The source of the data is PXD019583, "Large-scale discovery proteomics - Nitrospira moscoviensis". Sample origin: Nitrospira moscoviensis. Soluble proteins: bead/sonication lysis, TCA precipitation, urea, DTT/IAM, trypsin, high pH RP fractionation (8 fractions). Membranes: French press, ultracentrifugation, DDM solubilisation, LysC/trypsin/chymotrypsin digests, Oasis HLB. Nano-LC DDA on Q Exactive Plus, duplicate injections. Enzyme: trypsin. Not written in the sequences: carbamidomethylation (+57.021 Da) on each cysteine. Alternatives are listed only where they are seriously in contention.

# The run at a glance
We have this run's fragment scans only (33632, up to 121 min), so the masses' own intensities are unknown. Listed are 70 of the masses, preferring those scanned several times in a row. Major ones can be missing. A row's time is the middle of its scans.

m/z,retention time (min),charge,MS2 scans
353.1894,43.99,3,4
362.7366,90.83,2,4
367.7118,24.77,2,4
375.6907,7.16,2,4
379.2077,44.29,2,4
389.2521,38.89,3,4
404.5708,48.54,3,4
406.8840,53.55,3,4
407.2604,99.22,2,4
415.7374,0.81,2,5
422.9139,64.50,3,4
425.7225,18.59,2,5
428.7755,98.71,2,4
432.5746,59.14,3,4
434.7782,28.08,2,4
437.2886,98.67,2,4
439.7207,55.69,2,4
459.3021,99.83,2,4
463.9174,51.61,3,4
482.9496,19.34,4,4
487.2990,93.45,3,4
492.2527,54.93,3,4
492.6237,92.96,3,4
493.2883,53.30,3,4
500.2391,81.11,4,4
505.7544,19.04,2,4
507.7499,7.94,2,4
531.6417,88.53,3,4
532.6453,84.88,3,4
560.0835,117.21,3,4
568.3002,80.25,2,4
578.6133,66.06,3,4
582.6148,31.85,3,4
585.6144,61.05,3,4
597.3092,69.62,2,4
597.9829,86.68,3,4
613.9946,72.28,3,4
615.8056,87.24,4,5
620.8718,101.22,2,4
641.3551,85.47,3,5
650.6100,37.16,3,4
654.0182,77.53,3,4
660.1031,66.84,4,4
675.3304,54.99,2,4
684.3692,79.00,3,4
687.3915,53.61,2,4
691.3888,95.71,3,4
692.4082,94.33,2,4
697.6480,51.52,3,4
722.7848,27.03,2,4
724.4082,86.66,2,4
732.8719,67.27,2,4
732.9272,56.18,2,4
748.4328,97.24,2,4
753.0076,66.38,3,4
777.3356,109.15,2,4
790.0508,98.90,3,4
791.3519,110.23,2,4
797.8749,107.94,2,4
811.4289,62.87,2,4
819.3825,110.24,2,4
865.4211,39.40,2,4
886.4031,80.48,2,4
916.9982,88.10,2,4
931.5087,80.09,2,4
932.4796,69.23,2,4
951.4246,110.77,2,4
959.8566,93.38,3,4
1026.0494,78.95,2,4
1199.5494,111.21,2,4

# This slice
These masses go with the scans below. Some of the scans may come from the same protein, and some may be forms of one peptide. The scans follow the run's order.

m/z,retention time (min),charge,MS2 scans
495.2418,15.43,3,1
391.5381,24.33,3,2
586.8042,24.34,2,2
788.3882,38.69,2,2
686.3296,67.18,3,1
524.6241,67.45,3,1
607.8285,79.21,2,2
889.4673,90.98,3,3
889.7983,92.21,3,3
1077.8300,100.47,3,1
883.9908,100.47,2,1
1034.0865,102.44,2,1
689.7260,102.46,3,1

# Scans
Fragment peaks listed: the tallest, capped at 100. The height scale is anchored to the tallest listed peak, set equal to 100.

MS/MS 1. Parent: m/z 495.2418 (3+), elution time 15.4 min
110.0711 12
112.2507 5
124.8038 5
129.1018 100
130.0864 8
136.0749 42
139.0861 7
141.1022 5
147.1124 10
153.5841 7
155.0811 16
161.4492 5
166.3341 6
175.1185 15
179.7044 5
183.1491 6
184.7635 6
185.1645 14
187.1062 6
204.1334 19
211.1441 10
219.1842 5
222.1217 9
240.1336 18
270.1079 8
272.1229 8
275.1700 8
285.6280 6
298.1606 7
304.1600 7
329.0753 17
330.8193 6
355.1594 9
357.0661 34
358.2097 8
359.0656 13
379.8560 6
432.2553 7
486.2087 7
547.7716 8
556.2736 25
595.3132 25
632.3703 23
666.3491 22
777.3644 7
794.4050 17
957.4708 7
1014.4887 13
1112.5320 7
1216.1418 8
Best match: EKDPGYQAYKER (very strong)
Protein: Uncharacterized protein (NITMOv2_1173, A0A0K2G9R6)
Peak identities: {"y1": 175.1185, "y2": 304.1600, "y3": 432.2553, "y4": 595.3132, "y4++": 298.1606, "y5": 666.3491, "y6": 794.4050, "y7": 957.4708, "y8": 1014.4887, "y9++": 556.2736, "b2-H2O": 240.1336, "b3-H2O": 355.1594, "internal DPG": 270.1079, "imm(Y)": 136.0749}

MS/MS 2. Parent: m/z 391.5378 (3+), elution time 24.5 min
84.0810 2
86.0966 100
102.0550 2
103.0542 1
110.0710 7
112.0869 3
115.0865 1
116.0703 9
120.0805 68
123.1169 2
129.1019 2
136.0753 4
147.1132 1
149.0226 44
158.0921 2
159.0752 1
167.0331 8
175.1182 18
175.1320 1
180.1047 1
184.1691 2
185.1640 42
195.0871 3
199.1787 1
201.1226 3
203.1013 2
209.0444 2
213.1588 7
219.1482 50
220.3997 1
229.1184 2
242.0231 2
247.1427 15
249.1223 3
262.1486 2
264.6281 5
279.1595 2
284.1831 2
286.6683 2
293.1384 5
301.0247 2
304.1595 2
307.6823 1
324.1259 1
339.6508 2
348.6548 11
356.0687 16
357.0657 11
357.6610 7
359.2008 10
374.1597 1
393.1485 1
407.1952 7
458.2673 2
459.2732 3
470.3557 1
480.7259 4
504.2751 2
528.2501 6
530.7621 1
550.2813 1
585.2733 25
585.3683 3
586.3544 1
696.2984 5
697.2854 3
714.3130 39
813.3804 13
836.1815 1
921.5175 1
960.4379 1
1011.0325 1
Best match: IVFVEGHSER (very strong)
Protein: Uncharacterized protein (NITMOv2_1173, A0A0K2G9R6)
Peak identities: {"y1": 175.1182, "y2": 304.1595, "y4": 528.2501, "y4++": 264.6281, "y5": 585.2733, "y5++": 293.1384, "y6": 714.3130, "y6++": 357.6610, "y7": 813.3804, "y7++": 407.1952, "y8": 960.4379, "y8++": 480.7259, "b2": 213.1588, "y1-NH3": 158.0921, "y3-NH3": 374.1597, "y6-H2O": 696.2984, "y6-NH3": 697.2854, "y6-H2O++": 348.6548, "a2": 185.1640, "internal GH": 195.0871, "internal VE-CO": 201.1226, "internal VF-CO": 219.1482, "internal VE": 229.1184, "internal VF": 247.1427, "internal EGH": 324.1259, "imm(L/I)": 86.0966, "imm(E)": 102.0550, "imm(H)": 110.0710, "imm(R-NH3)": 112.0869, "imm(F)": 120.0805}

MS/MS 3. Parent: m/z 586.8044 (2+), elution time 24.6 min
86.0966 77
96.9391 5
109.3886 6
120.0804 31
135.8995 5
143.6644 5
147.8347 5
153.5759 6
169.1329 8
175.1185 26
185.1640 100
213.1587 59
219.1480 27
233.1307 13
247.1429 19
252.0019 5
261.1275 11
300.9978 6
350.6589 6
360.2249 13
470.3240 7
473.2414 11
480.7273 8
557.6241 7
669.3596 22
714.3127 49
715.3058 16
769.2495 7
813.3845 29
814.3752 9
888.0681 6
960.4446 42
The same neutral mass as scan 2, in a different charge state and at about the same time. Recurring here: scan 2's b2, y1, y6, y7, y8 and y8++.
Best match: IVFVEGHSER (strong)
Protein: Uncharacterized protein (NITMOv2_1173, A0A0K2G9R6)
Peak identities: {"y1": 175.1185, "y6": 714.3127, "y7": 813.3845, "y8": 960.4446, "y8++": 480.7273, "b2": 213.1587, "b3": 360.2249, "a2": 185.1640, "internal VF-CO": 219.1480, "internal VF": 247.1429, "imm(L/I)": 86.0966, "imm(F)": 120.0804}

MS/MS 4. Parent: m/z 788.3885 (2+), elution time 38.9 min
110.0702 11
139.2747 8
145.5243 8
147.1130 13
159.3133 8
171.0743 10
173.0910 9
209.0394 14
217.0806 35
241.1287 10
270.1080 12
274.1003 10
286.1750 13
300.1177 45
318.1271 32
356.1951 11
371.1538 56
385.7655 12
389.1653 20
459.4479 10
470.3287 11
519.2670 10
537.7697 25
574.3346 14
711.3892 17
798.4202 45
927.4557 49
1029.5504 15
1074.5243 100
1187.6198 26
Best match: TDTAIFESHGQTIR (very strong)
Protein: Uncharacterized protein (NITMOv2_1173, A0A0K2G9R6)
Peak identities: {"y5": 574.3346, "y6": 711.3892, "y7": 798.4202, "y8": 927.4557, "y9": 1074.5243, "y9++": 537.7697, "y10": 1187.6198, "b2": 217.0806, "b3": 318.1271, "b4": 389.1653, "b3-H2O": 300.1177, "b4-H2O": 371.1538, "internal TA": 173.0910, "internal TAI": 286.1750, "imm(H)": 110.0702}

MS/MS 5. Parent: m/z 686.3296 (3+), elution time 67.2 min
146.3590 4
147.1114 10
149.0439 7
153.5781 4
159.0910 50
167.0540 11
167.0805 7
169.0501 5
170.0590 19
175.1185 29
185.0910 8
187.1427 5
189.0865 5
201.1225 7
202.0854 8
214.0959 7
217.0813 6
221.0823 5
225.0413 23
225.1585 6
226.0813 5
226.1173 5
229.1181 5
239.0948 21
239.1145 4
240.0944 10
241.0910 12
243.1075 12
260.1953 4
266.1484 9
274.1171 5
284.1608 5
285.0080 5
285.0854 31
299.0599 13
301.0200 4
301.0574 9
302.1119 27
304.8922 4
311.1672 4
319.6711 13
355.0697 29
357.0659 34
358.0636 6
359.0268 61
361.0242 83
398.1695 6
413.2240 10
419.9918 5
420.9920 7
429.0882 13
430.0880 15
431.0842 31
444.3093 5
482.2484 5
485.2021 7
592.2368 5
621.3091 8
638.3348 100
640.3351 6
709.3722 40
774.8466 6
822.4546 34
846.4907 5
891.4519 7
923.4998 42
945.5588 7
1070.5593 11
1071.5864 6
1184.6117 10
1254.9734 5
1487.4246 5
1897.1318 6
Best match: WDLSENQNFTLAPQTHR (very strong)
Protein: Uncharacterized protein (NITMOv2_1173, A0A0K2G9R6)
Peak identities: {"y1": 175.1185, "y3": 413.2240, "y5": 638.3348, "y5++": 319.6711, "y6": 709.3722, "y7": 822.4546, "y8": 923.4998, "y10": 1184.6117, "b2": 302.1119, "y5-NH3": 621.3091, "a2": 274.1171, "imm(W)": 159.0910}

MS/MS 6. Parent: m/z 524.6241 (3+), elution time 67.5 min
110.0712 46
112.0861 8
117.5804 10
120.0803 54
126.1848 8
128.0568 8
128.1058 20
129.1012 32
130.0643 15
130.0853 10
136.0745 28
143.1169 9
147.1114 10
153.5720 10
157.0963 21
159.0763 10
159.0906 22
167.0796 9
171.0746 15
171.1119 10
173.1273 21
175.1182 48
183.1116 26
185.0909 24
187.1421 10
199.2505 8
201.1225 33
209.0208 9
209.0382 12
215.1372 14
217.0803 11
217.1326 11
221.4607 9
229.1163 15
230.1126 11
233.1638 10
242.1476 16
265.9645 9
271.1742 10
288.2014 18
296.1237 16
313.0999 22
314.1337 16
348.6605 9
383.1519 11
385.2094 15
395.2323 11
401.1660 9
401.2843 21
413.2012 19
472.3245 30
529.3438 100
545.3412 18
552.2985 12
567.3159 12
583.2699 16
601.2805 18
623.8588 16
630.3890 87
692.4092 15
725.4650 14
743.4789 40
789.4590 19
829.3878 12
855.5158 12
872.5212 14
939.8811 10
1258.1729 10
Best match: VTSPSEVELTGALIR (very strong)
Protein: Uncharacterized protein (NITMOv2_1173, A0A0K2G9R6)
Peak identities: {"y1": 175.1182, "y2": 288.2014, "y3": 401.2843, "y4": 472.3245, "y5": 529.3438, "y6": 630.3890, "y7": 743.4789, "y8": 872.5212, "b2": 201.1225, "b4": 385.2094, "b6": 601.2805, "b8": 829.3878, "y2-NH3": 271.1742, "y7-H2O": 725.4650, "b2-H2O": 183.1116, "b6-H2O": 583.2699, "a2": 173.1273, "internal SP-CO": 157.0963, "internal TG": 159.0763, "internal SP-H2O": 167.0796, "internal SP": 185.0909, "internal LT-CO": 187.1421, "internal LT": 215.1372, "internal SE": 217.0803, "internal EV": 229.1163, "internal TGA": 230.1126, "internal GAL": 242.1476, "internal PSE-H2O": 296.1237, "internal PSE": 314.1337, "internal SPSE": 401.1660, "internal PSEV": 413.2012, "imm(R-NH3)": 112.0861}

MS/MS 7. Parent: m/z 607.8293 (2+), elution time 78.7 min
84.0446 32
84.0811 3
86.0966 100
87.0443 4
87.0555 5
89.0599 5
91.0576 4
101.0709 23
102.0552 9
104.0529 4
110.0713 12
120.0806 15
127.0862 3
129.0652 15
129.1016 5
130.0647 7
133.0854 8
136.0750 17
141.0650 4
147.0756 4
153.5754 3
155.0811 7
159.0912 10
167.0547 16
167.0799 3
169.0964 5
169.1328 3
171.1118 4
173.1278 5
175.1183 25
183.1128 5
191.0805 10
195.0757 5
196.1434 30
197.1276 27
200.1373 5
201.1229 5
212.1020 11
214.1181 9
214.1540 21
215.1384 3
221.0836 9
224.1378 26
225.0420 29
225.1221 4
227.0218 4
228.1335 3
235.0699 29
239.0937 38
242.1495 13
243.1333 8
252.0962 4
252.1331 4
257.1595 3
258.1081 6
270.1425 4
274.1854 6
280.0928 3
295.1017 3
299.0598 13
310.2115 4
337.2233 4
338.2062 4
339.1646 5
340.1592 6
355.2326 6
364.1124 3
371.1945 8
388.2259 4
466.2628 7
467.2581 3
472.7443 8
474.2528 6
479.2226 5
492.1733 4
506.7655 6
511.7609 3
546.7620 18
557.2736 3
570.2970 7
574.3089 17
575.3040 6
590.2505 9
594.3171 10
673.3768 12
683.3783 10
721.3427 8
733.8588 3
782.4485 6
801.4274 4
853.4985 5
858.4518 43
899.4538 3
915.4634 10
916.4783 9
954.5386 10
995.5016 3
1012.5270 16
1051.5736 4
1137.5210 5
Best match: YPTAVLFFTR (very strong)
Protein: Tetratricopeptide repeat protein (NITMOv2_1818, A0A0K2GBB6)
Peak identities: {"y1": 175.1183, "y4": 570.2970, "y5": 683.3783, "y6": 782.4485, "y7": 853.4985, "y8": 954.5386, "y9": 1051.5736, "imm(L/I)": 86.0966, "imm(F)": 120.0806, "imm(Y)": 136.0750}

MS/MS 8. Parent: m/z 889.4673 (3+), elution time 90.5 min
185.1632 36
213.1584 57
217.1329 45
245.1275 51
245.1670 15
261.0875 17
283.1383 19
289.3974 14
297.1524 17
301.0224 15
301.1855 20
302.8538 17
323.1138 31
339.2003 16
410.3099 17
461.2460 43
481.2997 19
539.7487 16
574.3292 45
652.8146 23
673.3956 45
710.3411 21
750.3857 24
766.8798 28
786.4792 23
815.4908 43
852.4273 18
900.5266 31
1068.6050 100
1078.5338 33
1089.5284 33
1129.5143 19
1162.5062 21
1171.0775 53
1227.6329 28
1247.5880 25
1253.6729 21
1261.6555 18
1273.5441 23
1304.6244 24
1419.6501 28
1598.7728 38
Best match: VLIWFRPPECN[+0.9840]GQPANLVLGQTR (strong)
Protein: NHL repeat protein (A0A088NNR6)
Peak identities: {"y4": 461.2460, "y5": 574.3292, "y6": 673.3956, "y7": 786.4792, "y8": 900.5266, "y10": 1068.6050, "y20++": 1171.0775, "y21++": 1227.6329, "b2": 213.1584, "b6": 815.4908, "b13": 1598.7728, "a2": 185.1632, "internal GQP": 283.1383, "internal QPA": 297.1524}

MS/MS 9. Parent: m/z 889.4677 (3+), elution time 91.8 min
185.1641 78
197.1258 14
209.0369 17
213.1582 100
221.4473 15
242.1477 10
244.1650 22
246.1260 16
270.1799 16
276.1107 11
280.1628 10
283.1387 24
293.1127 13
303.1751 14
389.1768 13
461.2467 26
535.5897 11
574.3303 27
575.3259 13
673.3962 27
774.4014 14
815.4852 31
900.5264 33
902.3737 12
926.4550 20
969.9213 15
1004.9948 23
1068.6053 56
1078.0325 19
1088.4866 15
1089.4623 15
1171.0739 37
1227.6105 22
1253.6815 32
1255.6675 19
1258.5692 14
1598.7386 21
The same precursor as scan 8. Recurring here: scan 8's b13, y4, y5, y6, y8, y10, y20++ and y21++.
Best match: VLIWFRPPECN[+0.9840]GQPANLVLGQTR (strong)
Protein: NHL repeat protein (A0A088NNR6)
Peak identities: {"y4": 461.2467, "y5": 574.3303, "y6": 673.3962, "y8": 900.5264, "y10": 1068.6053, "y12": 1253.6815, "y17++": 926.4550, "y19++": 1078.0325, "y20++": 1171.0739, "y21++": 1227.6105, "b2": 213.1582, "b6": 815.4852, "b13": 1598.7386, "a2": 185.1641, "internal VLG": 270.1799, "internal GQP": 283.1387}

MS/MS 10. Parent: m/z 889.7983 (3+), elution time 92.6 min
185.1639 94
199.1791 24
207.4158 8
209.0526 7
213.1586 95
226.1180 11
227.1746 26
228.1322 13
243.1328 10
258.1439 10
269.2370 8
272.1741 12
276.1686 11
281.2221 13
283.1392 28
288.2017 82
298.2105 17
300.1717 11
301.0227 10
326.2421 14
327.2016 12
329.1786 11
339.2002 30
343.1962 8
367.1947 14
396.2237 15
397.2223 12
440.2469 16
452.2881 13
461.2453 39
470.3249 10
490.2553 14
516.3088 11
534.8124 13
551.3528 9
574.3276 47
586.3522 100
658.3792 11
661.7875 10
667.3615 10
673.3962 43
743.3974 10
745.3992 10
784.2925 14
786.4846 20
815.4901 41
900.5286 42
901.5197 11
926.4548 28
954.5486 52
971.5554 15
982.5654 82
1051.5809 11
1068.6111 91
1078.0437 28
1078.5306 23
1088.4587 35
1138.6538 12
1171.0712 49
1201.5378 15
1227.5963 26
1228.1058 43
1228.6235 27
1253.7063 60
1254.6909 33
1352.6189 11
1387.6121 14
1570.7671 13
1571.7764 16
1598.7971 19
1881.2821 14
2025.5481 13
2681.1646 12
Best match: VLIWFRPPECN[+0.9840]GQPANLVLGQTR via the M+1 peak (strong)
Protein: NHL repeat protein (A0A088NNR6)
Peak identities: {"y2": 276.1686, "y4": 461.2453, "y5": 574.3276, "y6": 673.3962, "y7": 786.4846, "y8": 900.5286, "y9": 971.5554, "y10": 1068.6111, "y10++": 534.8124, "y12": 1253.7063, "y17++": 926.4548, "y19++": 1078.0437, "y20++": 1171.0712, "b2": 213.1586, "b3": 326.2421, "b6": 815.4901, "b9": 1138.6538, "b13": 1598.7971, "y9-NH3": 954.5486, "y10-NH3": 1051.5809, "a2": 185.1639, "internal LI-CO": 199.1791, "internal QP": 226.1180, "internal LI": 227.1746, "internal NL": 228.1322, "internal IW-CO": 272.1741, "internal GQP": 283.1392, "internal IW": 300.1717, "internal NLV": 327.2016, "internal PANL": 396.2237, "internal WFR": 490.2553}

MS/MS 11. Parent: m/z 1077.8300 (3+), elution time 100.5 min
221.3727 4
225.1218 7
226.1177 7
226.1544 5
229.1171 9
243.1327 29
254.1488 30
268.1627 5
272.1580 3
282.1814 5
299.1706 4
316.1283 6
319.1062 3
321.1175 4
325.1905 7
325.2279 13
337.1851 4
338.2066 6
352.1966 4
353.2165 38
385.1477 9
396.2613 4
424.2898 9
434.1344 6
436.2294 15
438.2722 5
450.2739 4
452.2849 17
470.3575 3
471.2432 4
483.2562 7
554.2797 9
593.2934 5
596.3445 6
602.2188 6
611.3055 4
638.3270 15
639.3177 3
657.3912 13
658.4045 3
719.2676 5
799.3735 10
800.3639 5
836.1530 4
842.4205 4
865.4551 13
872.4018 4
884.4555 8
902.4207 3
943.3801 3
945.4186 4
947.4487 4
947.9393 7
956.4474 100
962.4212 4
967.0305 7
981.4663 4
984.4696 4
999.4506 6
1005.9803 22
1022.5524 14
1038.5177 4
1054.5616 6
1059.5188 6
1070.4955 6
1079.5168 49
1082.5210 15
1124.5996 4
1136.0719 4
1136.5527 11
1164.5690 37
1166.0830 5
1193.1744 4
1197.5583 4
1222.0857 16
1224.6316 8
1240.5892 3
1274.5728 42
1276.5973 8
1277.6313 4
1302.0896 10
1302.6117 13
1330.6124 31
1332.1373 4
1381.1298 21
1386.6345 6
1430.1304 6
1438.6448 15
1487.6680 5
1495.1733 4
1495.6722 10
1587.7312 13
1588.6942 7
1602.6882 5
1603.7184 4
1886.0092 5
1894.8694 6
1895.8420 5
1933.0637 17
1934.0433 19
Best match: ELLDTGCDGIFVPARPTDGFAAEFSEGGFR (strong)
Protein: Tetratricopeptide repeat protein (NITMOv2_1818, A0A0K2GBB6)
Peak identities: {"y4": 436.2294, "y7": 799.3735, "y9": 999.4506, "y10": 1070.4955, "y12": 1274.5728, "y16++": 872.4018, "y18++": 956.4474, "y19++": 1005.9803, "y20++": 1079.5168, "y21++": 1136.0719, "y22++": 1164.5690, "y23++": 1222.0857, "y24++": 1302.0896, "y25++": 1330.6124, "y26++": 1381.1298, "y27++": 1438.6448, "y28++": 1495.1733, "b2": 243.1327, "b4": 471.2432, "y18-NH3": 1894.8694, "y18-H2O++": 947.4487, "y18-NH3++": 947.9393, "y27-NH3++": 1430.1304, "b2-H2O": 225.1218, "b3-H2O": 338.2066, "b5-H2O": 554.2797, "b6-H2O": 611.3055, "b9-H2O": 943.3801, "b12-H2O": 1302.6117, "internal LD": 229.1171, "internal VPA": 268.1627, "internal TGC": 319.1062, "internal DTGC": 434.1344, "internal PARPTD": 638.3270, "y28++ M+1": 1495.6722}

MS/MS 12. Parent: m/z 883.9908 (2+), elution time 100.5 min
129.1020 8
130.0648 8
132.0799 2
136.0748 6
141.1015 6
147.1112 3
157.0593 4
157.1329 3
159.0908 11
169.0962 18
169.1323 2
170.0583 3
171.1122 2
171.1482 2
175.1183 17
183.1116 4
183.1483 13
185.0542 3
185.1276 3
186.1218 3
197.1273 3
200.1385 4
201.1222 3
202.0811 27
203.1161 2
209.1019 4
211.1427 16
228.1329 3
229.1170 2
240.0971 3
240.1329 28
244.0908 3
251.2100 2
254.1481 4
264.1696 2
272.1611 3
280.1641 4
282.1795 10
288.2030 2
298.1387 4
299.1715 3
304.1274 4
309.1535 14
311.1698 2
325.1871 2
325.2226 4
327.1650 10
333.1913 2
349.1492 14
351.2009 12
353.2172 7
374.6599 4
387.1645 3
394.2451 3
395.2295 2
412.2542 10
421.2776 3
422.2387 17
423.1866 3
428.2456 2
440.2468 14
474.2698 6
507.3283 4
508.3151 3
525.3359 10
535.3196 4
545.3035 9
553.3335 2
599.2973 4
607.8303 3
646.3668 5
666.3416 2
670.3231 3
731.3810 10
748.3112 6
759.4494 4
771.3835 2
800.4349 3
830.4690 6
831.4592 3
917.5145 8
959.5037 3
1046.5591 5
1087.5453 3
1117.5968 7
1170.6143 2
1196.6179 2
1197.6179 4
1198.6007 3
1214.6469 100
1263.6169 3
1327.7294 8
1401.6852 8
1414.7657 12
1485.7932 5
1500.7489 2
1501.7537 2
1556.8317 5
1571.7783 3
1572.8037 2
Best match: LPAASLPAESAITAWLR (very strong)
Protein: Tetratricopeptide repeat protein (NITMOv2_1818, A0A0K2GBB6)
Peak identities: {"y1": 175.1183, "y2": 288.2030, "y5": 646.3668, "y6": 759.4494, "y8": 917.5145, "y9": 1046.5591, "y10": 1117.5968, "y11": 1214.6469, "y11++": 607.8303, "y12": 1327.7294, "y13": 1414.7657, "y14": 1485.7932, "y15": 1556.8317, "b2": 211.1427, "b3": 282.1795, "b4": 353.2172, "b5": 440.2468, "b6": 553.3335, "y11-NH3": 1197.6179, "b3-H2O": 264.1696, "b5-H2O": 422.2387, "b6-H2O": 535.3196, "a2": 183.1483, "a4": 325.2226, "a5": 412.2542, "a6": 525.3359, "internal PA-CO": 141.1015, "internal AI-CO": 157.1329, "internal PA": 169.0962, "internal SL-H2O": 183.1116, "internal AI": 185.1276, "internal SL": 201.1222, "internal PAA": 240.1329, "internal ASL-H2O": 254.1481, "internal ASL": 272.1611, "internal PAE": 298.1387, "internal PAAS": 327.1650, "imm(W)": 159.0908}

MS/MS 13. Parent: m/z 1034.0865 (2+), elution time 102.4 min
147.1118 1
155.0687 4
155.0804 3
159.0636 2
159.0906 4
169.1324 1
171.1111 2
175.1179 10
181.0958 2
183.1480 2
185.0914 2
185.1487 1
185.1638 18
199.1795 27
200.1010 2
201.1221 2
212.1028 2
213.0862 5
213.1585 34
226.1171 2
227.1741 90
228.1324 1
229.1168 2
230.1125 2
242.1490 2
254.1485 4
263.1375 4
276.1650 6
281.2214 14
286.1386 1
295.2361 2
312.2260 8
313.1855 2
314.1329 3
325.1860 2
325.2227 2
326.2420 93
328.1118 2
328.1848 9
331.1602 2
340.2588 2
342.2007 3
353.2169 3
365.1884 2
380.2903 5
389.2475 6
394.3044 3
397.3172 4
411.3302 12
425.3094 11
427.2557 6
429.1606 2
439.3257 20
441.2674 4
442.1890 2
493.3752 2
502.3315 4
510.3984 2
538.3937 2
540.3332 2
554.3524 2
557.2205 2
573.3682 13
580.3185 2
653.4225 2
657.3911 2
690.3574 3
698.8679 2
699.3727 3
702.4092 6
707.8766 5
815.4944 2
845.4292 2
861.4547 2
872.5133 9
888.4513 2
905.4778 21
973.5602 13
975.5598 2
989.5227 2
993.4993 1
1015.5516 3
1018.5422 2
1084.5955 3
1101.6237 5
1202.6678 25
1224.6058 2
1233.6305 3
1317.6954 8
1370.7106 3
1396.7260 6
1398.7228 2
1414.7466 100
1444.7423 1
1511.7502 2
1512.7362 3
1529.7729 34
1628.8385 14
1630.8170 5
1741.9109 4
Best match: LLVLVDPDTQTGLEALLTR (very strong)
Protein: Uncharacterized protein (NITMOv2_1173, A0A0K2G9R6)
Peak identities: {"y1": 175.1179, "y2": 276.1650, "y3": 389.2475, "y4": 502.3315, "y5": 573.3682, "y6": 702.4092, "y7": 815.4944, "y8": 872.5133, "y9": 973.5602, "y10": 1101.6237, "y11": 1202.6678, "y12": 1317.6954, "y13": 1414.7466, "y13++": 707.8766, "y14": 1529.7729, "y15": 1628.8385, "y16": 1741.9109, "b2": 227.1741, "b3": 326.2420, "b4": 439.3257, "b5": 538.3937, "b6": 653.4225, "y10-NH3": 1084.5955, "y13-H2O": 1396.7260, "y13-H2O++": 698.8679, "y14-H2O": 1511.7502, "y14-NH3": 1512.7362, "a2": 199.1795, "a4": 411.3302, "a5": 510.3984, "internal GL": 171.1111, "internal DP-CO": 185.0914, "internal LV-CO": 185.1638, "internal TQ-H2O": 212.1028, "internal DP": 213.0862, "internal LV": 213.1585, "internal TQ": 230.1125, "internal VLV": 312.2260, "internal PDT": 314.1329, "internal DPD": 328.1118, "internal LVD": 328.1848, "internal TQT": 331.1602, "internal LVLV": 425.3094, "internal VLVD": 427.2557, "internal DPDT": 429.1606, "internal PDTQ": 442.1890, "y13-H2O++ M+1": 699.3727}

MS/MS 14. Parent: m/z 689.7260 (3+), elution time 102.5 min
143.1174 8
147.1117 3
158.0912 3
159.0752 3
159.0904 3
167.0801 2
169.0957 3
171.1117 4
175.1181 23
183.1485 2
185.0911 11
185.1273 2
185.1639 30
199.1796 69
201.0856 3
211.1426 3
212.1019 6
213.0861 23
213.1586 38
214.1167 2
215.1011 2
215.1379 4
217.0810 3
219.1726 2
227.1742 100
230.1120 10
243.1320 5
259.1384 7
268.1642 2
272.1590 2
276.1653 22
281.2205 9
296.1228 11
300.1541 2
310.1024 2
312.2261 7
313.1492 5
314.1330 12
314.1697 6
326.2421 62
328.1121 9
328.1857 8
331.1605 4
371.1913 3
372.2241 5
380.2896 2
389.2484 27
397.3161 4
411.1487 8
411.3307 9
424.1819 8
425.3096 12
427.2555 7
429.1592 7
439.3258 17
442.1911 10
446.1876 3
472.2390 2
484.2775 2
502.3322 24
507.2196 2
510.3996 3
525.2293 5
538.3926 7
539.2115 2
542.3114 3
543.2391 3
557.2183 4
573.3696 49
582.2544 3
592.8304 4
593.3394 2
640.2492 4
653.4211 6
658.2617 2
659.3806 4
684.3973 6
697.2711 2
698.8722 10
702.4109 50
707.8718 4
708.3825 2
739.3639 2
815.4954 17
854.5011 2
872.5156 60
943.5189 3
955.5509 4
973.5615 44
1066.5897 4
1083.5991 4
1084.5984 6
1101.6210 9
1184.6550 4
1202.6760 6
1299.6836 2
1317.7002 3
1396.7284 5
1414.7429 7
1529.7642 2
Same neutral mass as scan 13, at another charge and at about the same time. Recurring here: scan 13's y8, y9, y10, y11, y12, y13, y13++ and y14.
Best match: LLVLVDPDTQTGLEALLTR (very strong)
Protein: Uncharacterized protein (NITMOv2_1173, A0A0K2G9R6)
Peak identities: {"y1": 175.1181, "y2": 276.1653, "y3": 389.2484, "y4": 502.3322, "y5": 573.3696, "y6": 702.4109, "y7": 815.4954, "y8": 872.5156, "y9": 973.5615, "y10": 1101.6210, "y11": 1202.6760, "y12": 1317.7002, "y13": 1414.7429, "y13++": 707.8718, "y14": 1529.7642, "b2": 227.1742, "b3": 326.2421, "b4": 439.3258, "b5": 538.3926, "b6": 653.4211, "y1-NH3": 158.0912, "y2-NH3": 259.1384, "y3-NH3": 372.2241, "y6-H2O": 684.3973, "y8-H2O": 854.5011, "y9-H2O": 955.5509, "y10-NH3": 1084.5984, "y10-H2O++": 542.3114, "y11-H2O": 1184.6550, "y11-H2O++": 592.8304, "y12-H2O": 1299.6836, "y13-H2O": 1396.7284, "y13-H2O++": 698.8722, "a2": 199.1796, "a4": 411.3307, "a5": 510.3996, "internal GL-CO": 143.1174, "internal TG": 159.0752, "internal GL": 171.1117, "internal DP-CO": 185.0911, "internal AL": 185.1273, "internal LV-CO": 185.1639, "internal EA": 201.0856, "internal TQ-H2O": 212.1019, "internal DP": 213.0861, "internal LV": 213.1586, "internal VD": 215.1011, "internal LT": 215.1379, "internal DT": 217.0810, "internal TQ": 230.1120, "internal LE": 243.1320, "internal TGL": 272.1590, "internal PDT-H2O": 296.1228, "internal GLE": 300.1541, "internal VLV": 312.2261, "internal TQT-H2O": 313.1492, "internal PDT": 314.1330, "internal LEA": 314.1697, "internal DPD": 328.1121, "internal LVD": 328.1857, "internal TQT": 331.1605, "internal GLEA": 371.1913, "internal LVLV": 425.3096, "internal VLVD": 427.2555, "internal DPDT": 429.1592, "internal PDTQ": 442.1911, "internal DTQT": 446.1876, "internal PDTQT": 543.2391}

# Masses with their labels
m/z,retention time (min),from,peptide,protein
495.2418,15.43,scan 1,EKDPGYQAYKER,Uncharacterized protein (A0A0K2G9R6)
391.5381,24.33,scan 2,IVFVEGHSER,Uncharacterized protein (A0A0K2G9R6)
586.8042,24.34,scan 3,IVFVEGHSER,Uncharacterized protein (A0A0K2G9R6)
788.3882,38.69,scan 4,TDTAIFESHGQTIR,Uncharacterized protein (A0A0K2G9R6)
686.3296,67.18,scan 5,WDLSENQNFTLAPQTHR,Uncharacterized protein (A0A0K2G9R6)
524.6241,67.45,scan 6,VTSPSEVELTGALIR,Uncharacterized protein (A0A0K2G9R6)
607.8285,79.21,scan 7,YPTAVLFFTR,Tetratricopeptide repeat protein (A0A0K2GBB6)
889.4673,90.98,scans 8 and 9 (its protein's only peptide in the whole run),VLIWFRPPECN[+0.9840]GQPANLVLGQTR,NHL repeat protein (A0A088NNR6) (rests on one peptide)
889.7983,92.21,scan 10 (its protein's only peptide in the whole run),VLIWFRPPECN[+0.9840]GQPANLVLGQTR via the M+1 peak,NHL repeat protein (A0A088NNR6) (rests on one peptide)
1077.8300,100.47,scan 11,ELLDTGCDGIFVPARPTDGFAAEFSEGGFR,Tetratricopeptide repeat protein (A0A0K2GBB6)
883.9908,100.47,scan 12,LPAASLPAESAITAWLR,Tetratricopeptide repeat protein (A0A0K2GBB6)
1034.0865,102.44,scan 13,LLVLVDPDTQTGLEALLTR,Uncharacterized protein (A0A0K2G9R6)
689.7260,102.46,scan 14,LLVLVDPDTQTGLEALLTR,Uncharacterized protein (A0A0K2G9R6)

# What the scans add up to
- Scans 1, 2, 3, 4, 5, 6, 13 and 14: 6 peptides of Uncharacterized protein (NITMOv2_1173, A0A0K2G9R6). These scans cover residues 95-111, 128-139, 172-200, 209-218 and 287-305 of its 507 residues.
- Scans 7, 11 and 12: 3 peptides of Tetratricopeptide repeat protein (NITMOv2_1818, A0A0K2GBB6). These scans cover residues 82-91, 173-189 and 282-311 of its 479 residues.